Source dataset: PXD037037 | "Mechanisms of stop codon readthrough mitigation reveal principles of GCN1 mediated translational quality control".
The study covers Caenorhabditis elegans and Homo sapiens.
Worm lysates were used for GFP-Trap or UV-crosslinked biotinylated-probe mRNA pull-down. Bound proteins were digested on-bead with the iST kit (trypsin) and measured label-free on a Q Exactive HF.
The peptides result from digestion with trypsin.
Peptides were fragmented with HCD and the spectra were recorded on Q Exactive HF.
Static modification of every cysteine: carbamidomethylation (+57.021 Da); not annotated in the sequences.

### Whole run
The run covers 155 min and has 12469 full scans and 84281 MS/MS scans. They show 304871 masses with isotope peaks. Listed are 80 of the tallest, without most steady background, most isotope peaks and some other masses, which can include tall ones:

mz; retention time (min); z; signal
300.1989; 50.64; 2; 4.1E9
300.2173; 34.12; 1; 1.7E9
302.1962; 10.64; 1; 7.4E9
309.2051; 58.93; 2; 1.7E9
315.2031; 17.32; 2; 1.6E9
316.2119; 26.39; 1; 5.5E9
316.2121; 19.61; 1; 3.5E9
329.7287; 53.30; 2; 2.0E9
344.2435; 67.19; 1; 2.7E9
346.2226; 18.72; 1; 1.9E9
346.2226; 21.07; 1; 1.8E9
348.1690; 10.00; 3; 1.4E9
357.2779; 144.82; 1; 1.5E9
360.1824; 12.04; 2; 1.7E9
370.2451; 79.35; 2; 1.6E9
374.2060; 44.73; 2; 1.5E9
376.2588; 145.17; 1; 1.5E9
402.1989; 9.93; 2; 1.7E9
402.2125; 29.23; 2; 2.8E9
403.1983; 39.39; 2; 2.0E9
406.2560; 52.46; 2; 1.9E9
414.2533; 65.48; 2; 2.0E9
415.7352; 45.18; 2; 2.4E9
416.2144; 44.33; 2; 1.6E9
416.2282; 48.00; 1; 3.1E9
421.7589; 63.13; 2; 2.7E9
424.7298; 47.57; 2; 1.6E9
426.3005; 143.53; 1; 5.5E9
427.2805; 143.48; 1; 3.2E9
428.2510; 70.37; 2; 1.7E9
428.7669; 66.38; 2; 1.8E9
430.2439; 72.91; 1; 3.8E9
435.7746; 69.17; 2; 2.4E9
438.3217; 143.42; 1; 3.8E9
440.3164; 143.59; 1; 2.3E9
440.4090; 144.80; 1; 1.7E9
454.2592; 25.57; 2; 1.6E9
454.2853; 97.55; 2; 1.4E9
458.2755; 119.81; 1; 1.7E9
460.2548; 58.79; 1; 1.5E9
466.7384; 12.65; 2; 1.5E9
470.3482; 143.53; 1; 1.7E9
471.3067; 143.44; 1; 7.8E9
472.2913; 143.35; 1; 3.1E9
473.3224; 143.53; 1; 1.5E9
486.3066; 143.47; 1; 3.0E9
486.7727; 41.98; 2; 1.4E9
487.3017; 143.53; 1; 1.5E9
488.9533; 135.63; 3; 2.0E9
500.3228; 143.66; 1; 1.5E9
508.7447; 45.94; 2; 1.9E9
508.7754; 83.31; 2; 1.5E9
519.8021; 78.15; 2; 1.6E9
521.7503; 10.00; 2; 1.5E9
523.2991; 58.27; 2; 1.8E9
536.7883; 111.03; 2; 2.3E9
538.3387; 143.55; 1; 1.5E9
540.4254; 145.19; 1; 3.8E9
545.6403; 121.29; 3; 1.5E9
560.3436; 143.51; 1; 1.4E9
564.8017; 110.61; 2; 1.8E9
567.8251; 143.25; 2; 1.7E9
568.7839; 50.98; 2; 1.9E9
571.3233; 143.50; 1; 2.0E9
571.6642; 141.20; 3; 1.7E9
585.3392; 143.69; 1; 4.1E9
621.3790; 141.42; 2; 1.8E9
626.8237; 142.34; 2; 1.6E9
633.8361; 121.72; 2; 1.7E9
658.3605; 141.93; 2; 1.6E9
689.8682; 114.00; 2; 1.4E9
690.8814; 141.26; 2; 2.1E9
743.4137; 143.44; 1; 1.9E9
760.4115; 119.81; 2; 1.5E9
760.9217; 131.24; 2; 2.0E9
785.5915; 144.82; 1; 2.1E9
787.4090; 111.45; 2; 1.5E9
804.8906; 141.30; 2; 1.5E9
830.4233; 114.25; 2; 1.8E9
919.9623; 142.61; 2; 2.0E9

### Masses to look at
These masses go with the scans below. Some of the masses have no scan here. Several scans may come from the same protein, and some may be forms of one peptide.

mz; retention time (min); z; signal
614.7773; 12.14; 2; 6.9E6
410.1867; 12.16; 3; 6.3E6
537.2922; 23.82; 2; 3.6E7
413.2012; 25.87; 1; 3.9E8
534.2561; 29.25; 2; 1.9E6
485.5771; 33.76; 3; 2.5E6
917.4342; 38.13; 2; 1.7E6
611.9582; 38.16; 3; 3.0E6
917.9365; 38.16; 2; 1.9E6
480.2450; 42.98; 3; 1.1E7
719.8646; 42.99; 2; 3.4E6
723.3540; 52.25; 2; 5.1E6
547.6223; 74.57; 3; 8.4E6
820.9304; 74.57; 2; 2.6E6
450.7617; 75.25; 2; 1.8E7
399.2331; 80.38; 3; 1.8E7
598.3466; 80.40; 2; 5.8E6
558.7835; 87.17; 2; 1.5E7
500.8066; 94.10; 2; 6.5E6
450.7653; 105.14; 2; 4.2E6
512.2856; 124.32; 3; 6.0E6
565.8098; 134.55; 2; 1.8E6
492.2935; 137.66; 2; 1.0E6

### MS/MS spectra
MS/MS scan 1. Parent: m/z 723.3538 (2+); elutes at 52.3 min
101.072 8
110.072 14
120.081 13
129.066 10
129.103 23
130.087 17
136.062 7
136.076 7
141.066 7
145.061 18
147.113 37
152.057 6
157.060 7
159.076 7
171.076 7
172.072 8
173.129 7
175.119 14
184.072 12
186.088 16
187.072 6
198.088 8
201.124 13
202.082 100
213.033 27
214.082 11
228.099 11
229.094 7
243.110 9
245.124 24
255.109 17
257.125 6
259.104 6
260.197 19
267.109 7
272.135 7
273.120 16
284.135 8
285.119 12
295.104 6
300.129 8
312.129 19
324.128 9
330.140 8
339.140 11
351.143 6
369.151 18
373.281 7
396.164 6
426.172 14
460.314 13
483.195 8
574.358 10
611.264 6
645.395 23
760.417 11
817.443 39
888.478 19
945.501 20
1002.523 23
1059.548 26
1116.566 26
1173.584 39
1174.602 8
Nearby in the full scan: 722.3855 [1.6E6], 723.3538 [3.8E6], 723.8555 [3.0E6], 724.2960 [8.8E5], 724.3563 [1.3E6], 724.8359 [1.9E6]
Fragment ions: 147.113 (y1 +K), 260.197 (y2 +L), 373.281 (y3 +L), 460.314 (y4 +S), 574.358 (y5 +N), 645.395 (y6 +A), 760.417 (y7 +D), 817.443 (y8 +G), 888.478 (y9 +A), 945.501 (y10 +G), 1002.523 (y11 +G), 1059.548 (y12 +G), 1116.566 (y13 +G), 1173.584 (y14 +G), 145.061 (b2 +SG), 202.082 (b3 +G), 273.120 (b4 +A), 330.140 (b5 +G), 129.103 (y1-18), 130.087 (y1-17), 184.072 (b3-18), 255.109 (b4-18), 312.129 (b5-18), 369.151 (b6-18), 426.172 (b7-18), 483.195 (b8-18), 245.124 (a4), 101.072 (internal GA-28), 129.066 (internal GA), 159.076 (internal DA-28), 172.072 (internal GGG), 173.129 (internal SL-28), 186.088 (internal AN), 187.072 (internal DA), 201.124 (internal SL), 229.094 (internal GGGG), 243.110 (internal GGAG)
Peptide matches:
#1 SGGAGGGGGAGDANSLLK: very high
Protein: Uncharacterized protein (CELE_Y4C6A.4, Q8MXU0)

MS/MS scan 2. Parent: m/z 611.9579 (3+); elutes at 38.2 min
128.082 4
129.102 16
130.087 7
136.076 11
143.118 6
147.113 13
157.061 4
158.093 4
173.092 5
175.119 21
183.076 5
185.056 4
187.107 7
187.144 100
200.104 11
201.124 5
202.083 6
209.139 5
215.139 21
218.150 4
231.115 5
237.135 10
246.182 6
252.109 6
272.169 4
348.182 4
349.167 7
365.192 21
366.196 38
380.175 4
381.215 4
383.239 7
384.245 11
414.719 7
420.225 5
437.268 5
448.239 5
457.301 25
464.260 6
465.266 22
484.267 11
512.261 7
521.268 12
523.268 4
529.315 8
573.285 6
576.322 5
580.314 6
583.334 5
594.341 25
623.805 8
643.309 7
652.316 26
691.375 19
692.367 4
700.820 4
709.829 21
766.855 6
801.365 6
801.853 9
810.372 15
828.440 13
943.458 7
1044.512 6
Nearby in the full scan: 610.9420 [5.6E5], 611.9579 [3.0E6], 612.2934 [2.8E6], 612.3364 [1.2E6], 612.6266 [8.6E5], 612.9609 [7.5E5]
Fragment ions: 175.119 (y1 +R), 420.225 (y4 +SAS), 521.268 (y5 +T), 691.375 (y7 +GI), 828.440 (y8 +H), 414.719 (y8(2+)), 943.458 (y9 +D), 1044.512 (y10 +T), 573.285 (y11(2+) +T), 623.805 (y12(2+) +T), 652.316 (y13(2+) +G), 709.829 (y14(2+) +N(deam)), 766.855 (y15(2+) +N), 810.372 (y16(2+) +S), 215.139 (b2 +TL), 158.093 (y1-17), 643.309 (y13-18(2+)), 700.820 (y14-18(2+)), 801.365 (y16-18(2+)), 801.853 (y16-17(2+)), 187.144 (a2), 201.124 (internal LS), 202.083 (internal SN)
Peptide matches:
#1 TLSNN(deam)GTTTDHGITSASR: very high
Protein: Remorin_C domain-containing protein (hpo-32, P91017)

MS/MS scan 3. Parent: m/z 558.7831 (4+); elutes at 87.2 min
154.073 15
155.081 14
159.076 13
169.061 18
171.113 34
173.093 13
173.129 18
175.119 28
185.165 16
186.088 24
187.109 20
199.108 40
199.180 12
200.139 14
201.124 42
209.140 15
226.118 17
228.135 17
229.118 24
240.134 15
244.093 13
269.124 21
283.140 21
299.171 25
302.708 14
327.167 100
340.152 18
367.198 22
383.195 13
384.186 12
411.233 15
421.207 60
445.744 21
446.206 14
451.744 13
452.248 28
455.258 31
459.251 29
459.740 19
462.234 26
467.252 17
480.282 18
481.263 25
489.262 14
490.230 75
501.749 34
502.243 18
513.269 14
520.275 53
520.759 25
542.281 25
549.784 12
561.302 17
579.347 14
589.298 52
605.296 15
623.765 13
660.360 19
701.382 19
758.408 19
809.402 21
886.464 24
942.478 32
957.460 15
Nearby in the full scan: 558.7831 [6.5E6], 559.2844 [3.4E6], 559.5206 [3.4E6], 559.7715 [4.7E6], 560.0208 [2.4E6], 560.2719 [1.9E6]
Fragment ions: none
Peptide matches: no reliable match

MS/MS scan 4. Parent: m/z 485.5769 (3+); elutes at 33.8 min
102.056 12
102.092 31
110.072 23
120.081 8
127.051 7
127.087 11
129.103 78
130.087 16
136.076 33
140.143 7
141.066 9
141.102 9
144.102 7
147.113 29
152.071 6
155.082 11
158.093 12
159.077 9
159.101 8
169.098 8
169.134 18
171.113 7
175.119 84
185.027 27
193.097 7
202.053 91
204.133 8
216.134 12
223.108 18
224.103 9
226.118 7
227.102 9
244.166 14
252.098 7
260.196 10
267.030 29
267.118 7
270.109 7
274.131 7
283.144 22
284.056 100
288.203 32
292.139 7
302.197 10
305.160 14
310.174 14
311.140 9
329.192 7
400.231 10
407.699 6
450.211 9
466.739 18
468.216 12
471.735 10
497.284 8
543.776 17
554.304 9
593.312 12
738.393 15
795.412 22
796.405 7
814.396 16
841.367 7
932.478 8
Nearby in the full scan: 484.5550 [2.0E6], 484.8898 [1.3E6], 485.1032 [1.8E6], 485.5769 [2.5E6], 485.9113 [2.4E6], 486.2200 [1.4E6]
Fragment ions: none
Peptide matches: none found

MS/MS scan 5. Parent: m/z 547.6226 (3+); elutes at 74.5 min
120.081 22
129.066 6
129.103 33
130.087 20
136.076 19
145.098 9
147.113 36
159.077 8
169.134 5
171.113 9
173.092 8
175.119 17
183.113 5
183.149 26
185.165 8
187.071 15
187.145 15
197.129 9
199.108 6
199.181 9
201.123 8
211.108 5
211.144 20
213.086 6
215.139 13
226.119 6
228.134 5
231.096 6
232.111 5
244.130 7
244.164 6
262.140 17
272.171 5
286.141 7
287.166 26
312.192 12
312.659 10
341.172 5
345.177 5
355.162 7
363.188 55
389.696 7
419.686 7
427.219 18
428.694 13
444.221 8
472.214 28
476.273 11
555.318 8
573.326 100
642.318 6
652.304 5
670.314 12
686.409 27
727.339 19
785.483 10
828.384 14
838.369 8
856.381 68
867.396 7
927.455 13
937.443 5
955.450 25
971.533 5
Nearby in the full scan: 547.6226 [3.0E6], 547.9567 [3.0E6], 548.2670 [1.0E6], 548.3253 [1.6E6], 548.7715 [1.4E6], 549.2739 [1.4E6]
Fragment ions: 147.113 (y1 +K), 262.140 (y2 +D), 363.188 (y3 +T), 476.273 (y4 +I), 573.326 (y5 +P), 287.166 (y5(2+)), 686.409 (y6 +L), 785.483 (y7 +V), 472.214 (b4), 670.314 (b6 +PT), 727.339 (b7 +G), 856.381 (b8 +E), 428.694 (b8(2+)), 955.450 (b9 +V), 129.103 (y1-18), 130.087 (y1-17), 244.130 (y2-18), 345.177 (y3-18), 173.092 (y3-18(2+)), 555.318 (y5-18), 652.304 (b6-18), 838.369 (b8-18), 419.686 (b8-18(2+)), 937.443 (b9-18), 444.221 (a4), 642.318 (a6), 828.384 (a8), 927.455 (a9), 159.077 (internal TG), 171.113 (internal PT-28), 183.149 (internal LP-28), 187.071 (internal GE), 187.145 (internal IT-28), 197.129 (internal IT-18), 199.108 (internal PT), 211.144 (internal LP), 215.139 (internal IT), 286.141 (internal GEV), 312.192 (internal PIT), 427.219 (internal PITD)
Peptide matches:
#1 GREEPTGEVLPITDK: very high
Protein: U5 small nuclear ribonucleoprotein 200 kDa helicase (snrp-200, Q9U2G0)

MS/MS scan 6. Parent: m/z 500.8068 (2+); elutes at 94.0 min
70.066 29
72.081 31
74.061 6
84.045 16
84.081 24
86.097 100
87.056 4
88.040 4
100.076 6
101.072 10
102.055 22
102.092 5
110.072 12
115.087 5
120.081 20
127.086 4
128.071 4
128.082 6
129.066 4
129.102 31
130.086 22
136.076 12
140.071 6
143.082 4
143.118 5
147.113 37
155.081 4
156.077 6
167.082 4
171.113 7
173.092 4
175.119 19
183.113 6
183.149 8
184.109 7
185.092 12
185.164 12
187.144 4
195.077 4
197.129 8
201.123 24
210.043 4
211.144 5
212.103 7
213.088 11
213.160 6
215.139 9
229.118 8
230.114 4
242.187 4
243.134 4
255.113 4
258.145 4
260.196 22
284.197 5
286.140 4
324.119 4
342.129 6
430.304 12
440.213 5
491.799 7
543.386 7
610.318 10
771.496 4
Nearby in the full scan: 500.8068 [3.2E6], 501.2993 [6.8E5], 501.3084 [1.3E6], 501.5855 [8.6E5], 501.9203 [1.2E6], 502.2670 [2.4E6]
Fragment ions: 147.113 (y1 +K), 260.196 (y2 +L), 430.304 (y4 +GI), 543.386 (y5 +I), 771.496 (y7 +EV), 230.114 (b2 +QT), 129.102 (y1-18), 130.086 (y1-17), 242.187 (y2-18), 212.103 (b2-18), 213.088 (b2-17), 342.129 (b3-17), 440.213 (b4-18), 610.318 (b6-18), 101.072 (a1), 491.799 (prec-18(2+)), 143.118 (internal IG-28), 171.113 (internal IG), 185.164 (internal VI-28), 201.123 (internal EV-28), 213.160 (internal VI), 229.118 (internal EV), 284.197 (internal IGI), 72.081 (Imm-V), 74.061 (Imm-T), 84.045 (Imm-E-18), 84.081 (Imm-K-17), 86.097 (Imm-L/I), 102.055 (Imm-E)
Peptide matches:
#1 QTEVIGILK: very high
Protein: U5 small nuclear ribonucleoprotein 200 kDa helicase (snrp-200, Q9U2G0)

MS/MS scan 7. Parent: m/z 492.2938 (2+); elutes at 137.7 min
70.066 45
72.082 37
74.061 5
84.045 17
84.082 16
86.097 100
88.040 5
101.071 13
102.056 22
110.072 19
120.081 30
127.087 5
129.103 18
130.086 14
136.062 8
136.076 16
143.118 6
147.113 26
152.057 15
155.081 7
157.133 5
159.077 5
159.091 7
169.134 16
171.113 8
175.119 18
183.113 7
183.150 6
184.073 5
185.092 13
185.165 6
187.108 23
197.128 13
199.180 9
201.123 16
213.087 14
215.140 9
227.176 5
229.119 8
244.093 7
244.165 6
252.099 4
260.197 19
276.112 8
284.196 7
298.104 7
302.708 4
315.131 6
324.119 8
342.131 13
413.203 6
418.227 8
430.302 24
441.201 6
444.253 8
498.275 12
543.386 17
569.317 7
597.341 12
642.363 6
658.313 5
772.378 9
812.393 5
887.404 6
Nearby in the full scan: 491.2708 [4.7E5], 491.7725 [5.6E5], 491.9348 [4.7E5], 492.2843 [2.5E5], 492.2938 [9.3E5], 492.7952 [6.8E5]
Compared with scan 6, this peptide measures about 17.03 Da lighter. Recurring here: scan 6's y1, y2, y4 and y5. Moved by the same mass: that scan's b2 to 213.087.
Fragment ions: 147.113 (y1 +K), 260.197 (y2 +L), 430.302 (y4 +GI), 543.386 (y5 +I), 213.087 (b2 +(pyro)-QT), 342.131 (b3 +E), 441.201 (b4 +V), 129.103 (y1-18), 130.086 (y1-17), 324.119 (b3-18), 84.045 (a1), 185.092 (a2), 413.203 (a4), 284.196 (internal IGI), 72.082 (Imm-V), 74.061 (Imm-T), 84.082 (Imm-K-17), 86.097 (Imm-L/I), 101.071 (Imm-Q), 102.056 (Imm-E)
Peptide matches:
#1 (pyro)-QTEVIGILK: very high
Protein: U5 small nuclear ribonucleoprotein 200 kDa helicase (snrp-200, Q9U2G0)

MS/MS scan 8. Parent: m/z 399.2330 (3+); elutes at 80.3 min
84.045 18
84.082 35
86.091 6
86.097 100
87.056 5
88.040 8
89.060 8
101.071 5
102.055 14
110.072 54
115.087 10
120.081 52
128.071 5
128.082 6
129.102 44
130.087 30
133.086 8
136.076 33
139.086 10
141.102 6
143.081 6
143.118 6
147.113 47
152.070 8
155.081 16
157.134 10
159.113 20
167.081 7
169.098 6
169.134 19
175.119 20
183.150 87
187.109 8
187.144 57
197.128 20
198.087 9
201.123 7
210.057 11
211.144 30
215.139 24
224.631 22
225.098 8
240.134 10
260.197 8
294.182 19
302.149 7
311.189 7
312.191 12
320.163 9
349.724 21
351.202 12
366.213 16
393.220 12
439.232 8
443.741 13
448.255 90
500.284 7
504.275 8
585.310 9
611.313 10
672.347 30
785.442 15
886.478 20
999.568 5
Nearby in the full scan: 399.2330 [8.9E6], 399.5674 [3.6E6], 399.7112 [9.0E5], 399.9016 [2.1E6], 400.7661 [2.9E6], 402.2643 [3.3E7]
Fragment ions: 147.113 (y1 +K), 294.182 (y2 +F), 351.202 (y3 +G), 448.255 (y4 +P), 224.631 (y4(2+)), 585.310 (y5 +H), 672.347 (y6 +S), 393.220 (y7(2+) +L), 886.478 (y8 +T), 443.741 (y8(2+)), 999.568 (y9 +L), 500.284 (y9(2+)), 366.213 (y10(3+) +P), 197.128 (b2 +VP), 129.102 (y1-18), 130.087 (y1-17), 169.134 (a2), 155.081 (internal PG), 183.150 (internal PL-28), 187.144 (internal LT-28), 201.123 (internal LS), 211.144 (internal PL), 215.139 (internal LT), 225.098 (internal SH), 302.149 (internal PGF), 312.191 (internal PLT), 439.232 (internal TLSH), 84.082 (Imm-K-17), 86.097 (Imm-L/I), 110.072 (Imm-H), 120.081 (Imm-F)
Peptide matches:
#1 VPLTLSHPGFK: very high
Protein: 2,3-bisphosphoglycerate-independent phosphoglycerate mutase (ipgm-1, G5EFZ1)

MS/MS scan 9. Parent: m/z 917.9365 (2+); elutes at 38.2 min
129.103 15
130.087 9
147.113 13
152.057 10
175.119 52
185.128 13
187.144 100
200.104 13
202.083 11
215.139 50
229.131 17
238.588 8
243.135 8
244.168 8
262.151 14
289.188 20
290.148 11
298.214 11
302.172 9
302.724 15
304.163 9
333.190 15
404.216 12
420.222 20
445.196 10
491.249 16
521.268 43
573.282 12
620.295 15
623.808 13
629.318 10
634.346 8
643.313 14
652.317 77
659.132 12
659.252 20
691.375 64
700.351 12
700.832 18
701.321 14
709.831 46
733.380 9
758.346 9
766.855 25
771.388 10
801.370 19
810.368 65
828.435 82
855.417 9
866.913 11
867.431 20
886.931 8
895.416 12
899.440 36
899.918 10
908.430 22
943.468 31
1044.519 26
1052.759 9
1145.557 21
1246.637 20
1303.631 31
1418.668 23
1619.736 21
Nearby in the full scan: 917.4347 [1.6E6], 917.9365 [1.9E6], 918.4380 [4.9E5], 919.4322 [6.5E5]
Fragment ions: 175.119 (y1 +R), 262.151 (y2 +S), 333.190 (y3 +A), 420.222 (y4 +S), 521.268 (y5 +T), 634.346 (y6 +I), 691.375 (y7 +G), 828.435 (y8 +H), 943.468 (y9 +D), 1044.519 (y10 +T), 1145.557 (y11 +T), 573.282 (y11(2+)), 623.808 (y12(2+) +T), 1303.631 (y13 +G), 652.317 (y13(2+)), 1418.668 (y14 +N(deam)), 709.831 (y14(2+)), 766.855 (y15(2+) +N), 1619.736 (y16 +S), 810.368 (y16(2+)), 866.913 (y17(2+) +L), 215.139 (b2 +TL), 302.172 (b3 +S), 643.313 (y13-18(2+)), 700.832 (y14-18(2+)), 701.321 (y14-17(2+)), 758.346 (y15-17(2+)), 801.370 (y16-18(2+)), 187.144 (a2), 908.430 (prec-18(2+)), 202.083 (internal SN)
Peptide matches:
#1 TLSNN(deam)GTTTDHGITSASR selected as M+1: high
Protein: Remorin_C domain-containing protein (hpo-32, P91017)

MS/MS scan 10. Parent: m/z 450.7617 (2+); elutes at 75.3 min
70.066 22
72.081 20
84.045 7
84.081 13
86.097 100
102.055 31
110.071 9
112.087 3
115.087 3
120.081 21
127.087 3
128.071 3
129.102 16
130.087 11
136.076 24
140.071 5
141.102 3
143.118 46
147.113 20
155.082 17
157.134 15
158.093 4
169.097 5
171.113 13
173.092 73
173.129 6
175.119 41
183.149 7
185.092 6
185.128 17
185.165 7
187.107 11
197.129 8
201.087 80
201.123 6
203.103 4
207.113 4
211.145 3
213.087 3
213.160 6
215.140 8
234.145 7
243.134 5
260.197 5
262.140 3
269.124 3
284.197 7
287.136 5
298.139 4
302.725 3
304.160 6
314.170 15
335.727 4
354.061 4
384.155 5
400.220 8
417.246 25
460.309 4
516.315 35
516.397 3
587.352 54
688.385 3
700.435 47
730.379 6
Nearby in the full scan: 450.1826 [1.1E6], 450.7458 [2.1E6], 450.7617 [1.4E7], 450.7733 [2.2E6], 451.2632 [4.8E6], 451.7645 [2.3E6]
Fragment ions: 175.119 (y1 +R), 304.160 (y2 +E), 417.246 (y3 +L), 516.315 (y4 +V), 587.352 (y5 +A), 700.435 (y6 +L), 201.087 (b2 +AE), 314.170 (b3 +L), 158.093 (y1-17), 287.136 (y2-17), 400.220 (y3-17), 173.092 (a2), 143.118 (internal AV-28), 157.134 (internal LA-28), 171.113 (internal AV), 185.128 (internal LA), 185.165 (internal VL-28), 213.160 (internal VL), 215.140 (internal EL-28), 243.134 (internal EL), 284.197 (internal LAV), 72.081 (Imm-V), 84.045 (Imm-E-18), 86.097 (Imm-L/I), 102.055 (Imm-E), 112.087 (Imm-R-17)
Peptide matches:
#1 AELAVLER: very high
Protein: N-terminal acetyltransferase B complex subunit NAA25 homolog (cra-1, Q21986)

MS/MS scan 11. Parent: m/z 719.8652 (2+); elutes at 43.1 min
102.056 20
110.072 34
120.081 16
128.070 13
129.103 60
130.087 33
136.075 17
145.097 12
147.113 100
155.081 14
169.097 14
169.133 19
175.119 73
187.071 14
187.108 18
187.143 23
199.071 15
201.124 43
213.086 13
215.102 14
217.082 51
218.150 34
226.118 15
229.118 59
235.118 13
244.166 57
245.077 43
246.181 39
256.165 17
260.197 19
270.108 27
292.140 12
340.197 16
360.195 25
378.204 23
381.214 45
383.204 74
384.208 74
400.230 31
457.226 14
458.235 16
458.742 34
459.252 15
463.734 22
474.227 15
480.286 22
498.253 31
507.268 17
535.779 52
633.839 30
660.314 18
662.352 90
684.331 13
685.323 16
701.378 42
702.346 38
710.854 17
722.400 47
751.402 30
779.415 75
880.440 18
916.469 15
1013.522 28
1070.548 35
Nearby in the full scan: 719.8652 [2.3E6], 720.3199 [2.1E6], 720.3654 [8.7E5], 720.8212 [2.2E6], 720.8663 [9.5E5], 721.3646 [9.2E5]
Fragment ions: 175.119 (y1 +R), 400.230 (y4 +AGP), 722.400 (y8), 779.415 (y9 +G), 916.469 (y10 +H), 458.742 (y10(2+)), 1013.522 (y11 +P), 507.268 (y11(2+)), 1070.548 (y12 +G), 535.779 (y12(2+)), 633.839 (y14(2+) +PV), 662.352 (y15(2+) +G), 270.108 (b3 +DGP), 660.314 (b7), 383.204 (y4-17), 710.854 (prec-18(2+)), 226.118 (internal GPA), 292.140 (internal GPH), 110.072 (Imm-H)
Peptide matches:
#1 DGPVGPHGPAGPAGPR: very high
Protein: Nematode cuticle collagen N-terminal domain-containing protein (col-184, Q19470)

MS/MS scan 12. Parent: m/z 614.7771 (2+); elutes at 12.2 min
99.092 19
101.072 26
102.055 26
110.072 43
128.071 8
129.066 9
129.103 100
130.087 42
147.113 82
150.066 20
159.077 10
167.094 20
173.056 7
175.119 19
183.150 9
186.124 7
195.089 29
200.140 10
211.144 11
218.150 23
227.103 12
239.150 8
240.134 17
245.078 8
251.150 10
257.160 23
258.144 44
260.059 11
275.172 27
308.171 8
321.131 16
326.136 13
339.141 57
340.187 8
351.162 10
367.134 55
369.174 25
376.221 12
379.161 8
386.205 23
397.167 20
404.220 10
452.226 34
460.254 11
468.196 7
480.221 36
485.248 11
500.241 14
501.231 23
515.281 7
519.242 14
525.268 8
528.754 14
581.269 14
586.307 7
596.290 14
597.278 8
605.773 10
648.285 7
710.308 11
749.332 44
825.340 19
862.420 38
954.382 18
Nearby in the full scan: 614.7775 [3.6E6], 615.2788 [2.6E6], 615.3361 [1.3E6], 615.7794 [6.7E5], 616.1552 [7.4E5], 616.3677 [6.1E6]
Fragment ions: 147.113 (y1 +K), 275.172 (y2 +Q), 519.242 (y4 +DE), 648.285 (y5 +E), 749.332 (y6 +T), 862.420 (y7 +L), 500.241 (y8(2+) +H), 528.754 (y9(2+) +G), 173.056 (b2 +GD), 367.134 (b4 +GH), 480.221 (b5 +L), 581.269 (b6 +T), 710.308 (b7 +E), 825.340 (b8 +D), 954.382 (b9 +E), 129.103 (y1-18), 130.087 (y1-17), 257.160 (y2-18), 258.144 (y2-17), 386.205 (y3-18), 501.231 (y4-18), 339.141 (a4), 452.226 (a5), 605.773 (prec-18(2+)), 167.094 (internal GH-28), 195.089 (internal GH), 245.078 (internal ED), 251.150 (internal HL), 308.171 (internal GHL), 101.072 (Imm-Q), 102.055 (Imm-E), 110.072 (Imm-H)
Peptide matches:
#1 GDGHLTEDEQK: very high
Protein: U5 small nuclear ribonucleoprotein 200 kDa helicase (snrp-200, Q9U2G0)

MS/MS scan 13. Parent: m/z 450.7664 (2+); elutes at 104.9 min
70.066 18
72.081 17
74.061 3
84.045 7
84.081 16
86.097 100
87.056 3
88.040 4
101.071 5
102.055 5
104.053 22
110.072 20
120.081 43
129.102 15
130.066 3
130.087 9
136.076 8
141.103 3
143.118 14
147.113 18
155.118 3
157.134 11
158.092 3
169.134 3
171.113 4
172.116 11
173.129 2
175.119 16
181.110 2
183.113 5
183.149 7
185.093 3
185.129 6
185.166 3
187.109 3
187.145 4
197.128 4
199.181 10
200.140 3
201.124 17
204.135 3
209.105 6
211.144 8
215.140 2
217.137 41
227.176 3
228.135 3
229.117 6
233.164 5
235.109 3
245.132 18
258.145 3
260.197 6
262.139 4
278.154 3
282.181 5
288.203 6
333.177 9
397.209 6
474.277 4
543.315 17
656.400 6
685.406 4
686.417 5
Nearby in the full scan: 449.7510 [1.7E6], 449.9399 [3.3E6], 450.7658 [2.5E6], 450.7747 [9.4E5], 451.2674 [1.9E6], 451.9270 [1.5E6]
Fragment ions: 147.113 (y1 +K), 262.139 (y2 +D), 333.177 (y3 +A), 543.315 (y5 +PL), 656.400 (y6 +L), 245.132 (b2 +ML), 129.102 (y1-18), 130.087 (y1-17), 217.137 (a2), 157.134 (internal LA-28), 183.149 (internal LP-28), 185.129 (internal LA), 199.181 (internal LL-28), 211.144 (internal LP), 227.176 (internal LL), 282.181 (internal PLA), 397.209 (internal PLAD), 70.066 (Imm-P), 84.081 (Imm-K-17), 86.097 (Imm-L/I), 88.040 (Imm-D), 104.053 (Imm-M)
Peptide matches:
#1 MLLPLADK: very high
Protein: N-terminal acetyltransferase B complex subunit NAA25 homolog (cra-1, Q21986)

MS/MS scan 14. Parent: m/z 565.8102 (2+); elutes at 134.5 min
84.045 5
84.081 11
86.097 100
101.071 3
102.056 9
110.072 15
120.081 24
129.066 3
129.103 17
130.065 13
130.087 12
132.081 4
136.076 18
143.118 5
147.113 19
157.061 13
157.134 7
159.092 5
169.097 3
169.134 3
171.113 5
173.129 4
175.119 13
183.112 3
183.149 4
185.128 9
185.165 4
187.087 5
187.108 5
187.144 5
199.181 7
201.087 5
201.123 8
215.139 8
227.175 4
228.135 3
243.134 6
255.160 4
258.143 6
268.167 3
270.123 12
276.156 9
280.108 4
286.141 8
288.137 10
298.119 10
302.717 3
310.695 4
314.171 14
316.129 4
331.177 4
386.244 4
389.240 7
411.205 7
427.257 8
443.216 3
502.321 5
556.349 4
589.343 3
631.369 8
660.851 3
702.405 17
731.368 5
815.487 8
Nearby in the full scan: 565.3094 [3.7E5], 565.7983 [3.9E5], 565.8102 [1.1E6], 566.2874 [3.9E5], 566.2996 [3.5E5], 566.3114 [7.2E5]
Fragment ions: 147.113 (y1 +K), 276.156 (y2 +E), 389.240 (y3 +I), 502.321 (y4 +I), 631.369 (y5 +E), 702.405 (y6 +A), 815.487 (y7 +L), 316.129 (b2 +EW), 129.103 (y1-18), 130.087 (y1-17), 258.143 (y2-18), 298.119 (b2-18), 411.205 (b3-18), 102.056 (a1), 288.137 (a2), 157.134 (internal LA-28), 185.128 (internal LA), 199.181 (internal II-28), 201.087 (internal AE), 215.139 (internal EI-28), 227.175 (internal II), 243.134 (internal EI), 314.171 (internal LAE), 427.257 (internal LAEI), 84.045 (Imm-E-18), 84.081 (Imm-K-17), 86.097 (Imm-L/I), 159.092 (Imm-W)
Peptide matches:
#1 EWLAEIIEK: very high
Protein: CHK kinase-like domain-containing protein (C29F7.2, O17621)

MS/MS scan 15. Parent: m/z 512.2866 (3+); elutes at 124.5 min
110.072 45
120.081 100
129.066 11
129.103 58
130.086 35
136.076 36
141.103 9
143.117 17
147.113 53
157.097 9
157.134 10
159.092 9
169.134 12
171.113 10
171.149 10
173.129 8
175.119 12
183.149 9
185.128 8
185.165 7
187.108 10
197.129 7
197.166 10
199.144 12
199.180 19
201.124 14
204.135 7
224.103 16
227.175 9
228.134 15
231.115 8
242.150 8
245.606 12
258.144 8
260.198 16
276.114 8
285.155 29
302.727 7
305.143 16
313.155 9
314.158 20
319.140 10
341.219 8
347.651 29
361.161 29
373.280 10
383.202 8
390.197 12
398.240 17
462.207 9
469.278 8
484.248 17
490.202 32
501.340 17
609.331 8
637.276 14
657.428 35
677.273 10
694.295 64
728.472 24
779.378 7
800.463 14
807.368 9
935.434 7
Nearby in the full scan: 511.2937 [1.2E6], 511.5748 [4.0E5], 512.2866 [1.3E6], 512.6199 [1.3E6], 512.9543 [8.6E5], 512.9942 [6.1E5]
Fragment ions: none
Peptide matches: no reliable match

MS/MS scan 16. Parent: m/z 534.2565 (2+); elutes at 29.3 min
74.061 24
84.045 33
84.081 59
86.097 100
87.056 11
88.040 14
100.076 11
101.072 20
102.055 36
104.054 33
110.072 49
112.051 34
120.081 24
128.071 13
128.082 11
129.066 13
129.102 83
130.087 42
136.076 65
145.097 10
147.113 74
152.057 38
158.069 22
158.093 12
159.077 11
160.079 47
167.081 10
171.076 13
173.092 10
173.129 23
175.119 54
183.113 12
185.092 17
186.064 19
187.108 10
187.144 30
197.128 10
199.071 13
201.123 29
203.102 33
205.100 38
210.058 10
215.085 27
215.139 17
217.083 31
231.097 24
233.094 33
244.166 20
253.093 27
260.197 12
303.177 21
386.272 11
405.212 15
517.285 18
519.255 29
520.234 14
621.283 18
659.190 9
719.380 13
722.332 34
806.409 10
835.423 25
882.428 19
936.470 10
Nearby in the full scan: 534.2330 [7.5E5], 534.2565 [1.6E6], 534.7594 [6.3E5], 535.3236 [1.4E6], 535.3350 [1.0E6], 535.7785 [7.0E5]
Fragment ions: 147.113 (y1 +K), 405.212 (y4 +SNG), 520.234 (y5 +D), 621.283 (y6 +T), 722.332 (y7 +T), 835.423 (y8 +I), 936.470 (y9 +T), 233.094 (b2 +MT), 129.102 (y1-18), 130.087 (y1-17), 187.108 (y2-17), 215.085 (b2-18), 205.100 (a2), 74.061 (Imm-T), 84.081 (Imm-K-17), 86.097 (Imm-L/I), 87.056 (Imm-N), 88.040 (Imm-D), 104.054 (Imm-M)
Peptide matches:
#1 MTITTDSNGK: very high
Protein: Remorin_C domain-containing protein (hpo-32, P91017)

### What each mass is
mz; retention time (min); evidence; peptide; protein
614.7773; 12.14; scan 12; GDGHLTEDEQK; snrp-200
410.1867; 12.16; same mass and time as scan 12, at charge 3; GDGHLTEDEQK; snrp-200
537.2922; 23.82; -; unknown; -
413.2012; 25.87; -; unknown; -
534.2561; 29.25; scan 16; MTITTDSNGK; hpo-32
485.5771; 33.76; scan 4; unknown; -
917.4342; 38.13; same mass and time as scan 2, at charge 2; TLSNN(deam)GTTTDHGITSASR; hpo-32
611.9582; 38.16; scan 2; TLSNN(deam)GTTTDHGITSASR; hpo-32
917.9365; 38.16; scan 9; TLSNN(deam)GTTTDHGITSASR selected as M+1; hpo-32
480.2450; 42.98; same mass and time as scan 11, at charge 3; DGPVGPHGPAGPAGPR; col-184
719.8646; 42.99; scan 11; DGPVGPHGPAGPAGPR; col-184
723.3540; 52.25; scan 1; SGGAGGGGGAGDANSLLK; Uncharacterized protein (Q8MXU0)
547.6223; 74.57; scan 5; GREEPTGEVLPITDK; snrp-200
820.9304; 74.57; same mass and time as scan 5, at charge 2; GREEPTGEVLPITDK; snrp-200
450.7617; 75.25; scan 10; AELAVLER; cra-1
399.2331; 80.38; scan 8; VPLTLSHPGFK; ipgm-1
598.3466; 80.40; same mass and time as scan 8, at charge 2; VPLTLSHPGFK; ipgm-1
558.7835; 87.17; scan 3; unknown; -
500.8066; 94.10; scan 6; QTEVIGILK; snrp-200
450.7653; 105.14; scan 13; MLLPLADK; cra-1
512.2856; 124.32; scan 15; unknown; -
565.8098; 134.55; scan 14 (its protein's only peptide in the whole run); EWLAEIIEK; C29F7.2 (rests on one peptide)
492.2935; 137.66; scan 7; (pyro)-QTEVIGILK; snrp-200

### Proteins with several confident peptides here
- Scans 2, 9 and 16: 2 peptides of Remorin_C domain-containing protein (hpo-32, P91017). These scans cover residues 188-205 and 303-312 of its 344 residues.
- Scans 5, 6, 7 and 12: 3 peptides of U5 small nuclear ribonucleoprotein 200 kDa helicase (snrp-200, Q9U2G0). These scans cover residues 32-46, 240-250 and 283-291 of its 2145 residues.
- Scans 10 and 13: 2 peptides of N-terminal acetyltransferase B complex subunit NAA25 homolog (cra-1, Q21986). These scans cover residues 4-11 and 168-175 of its 958 residues.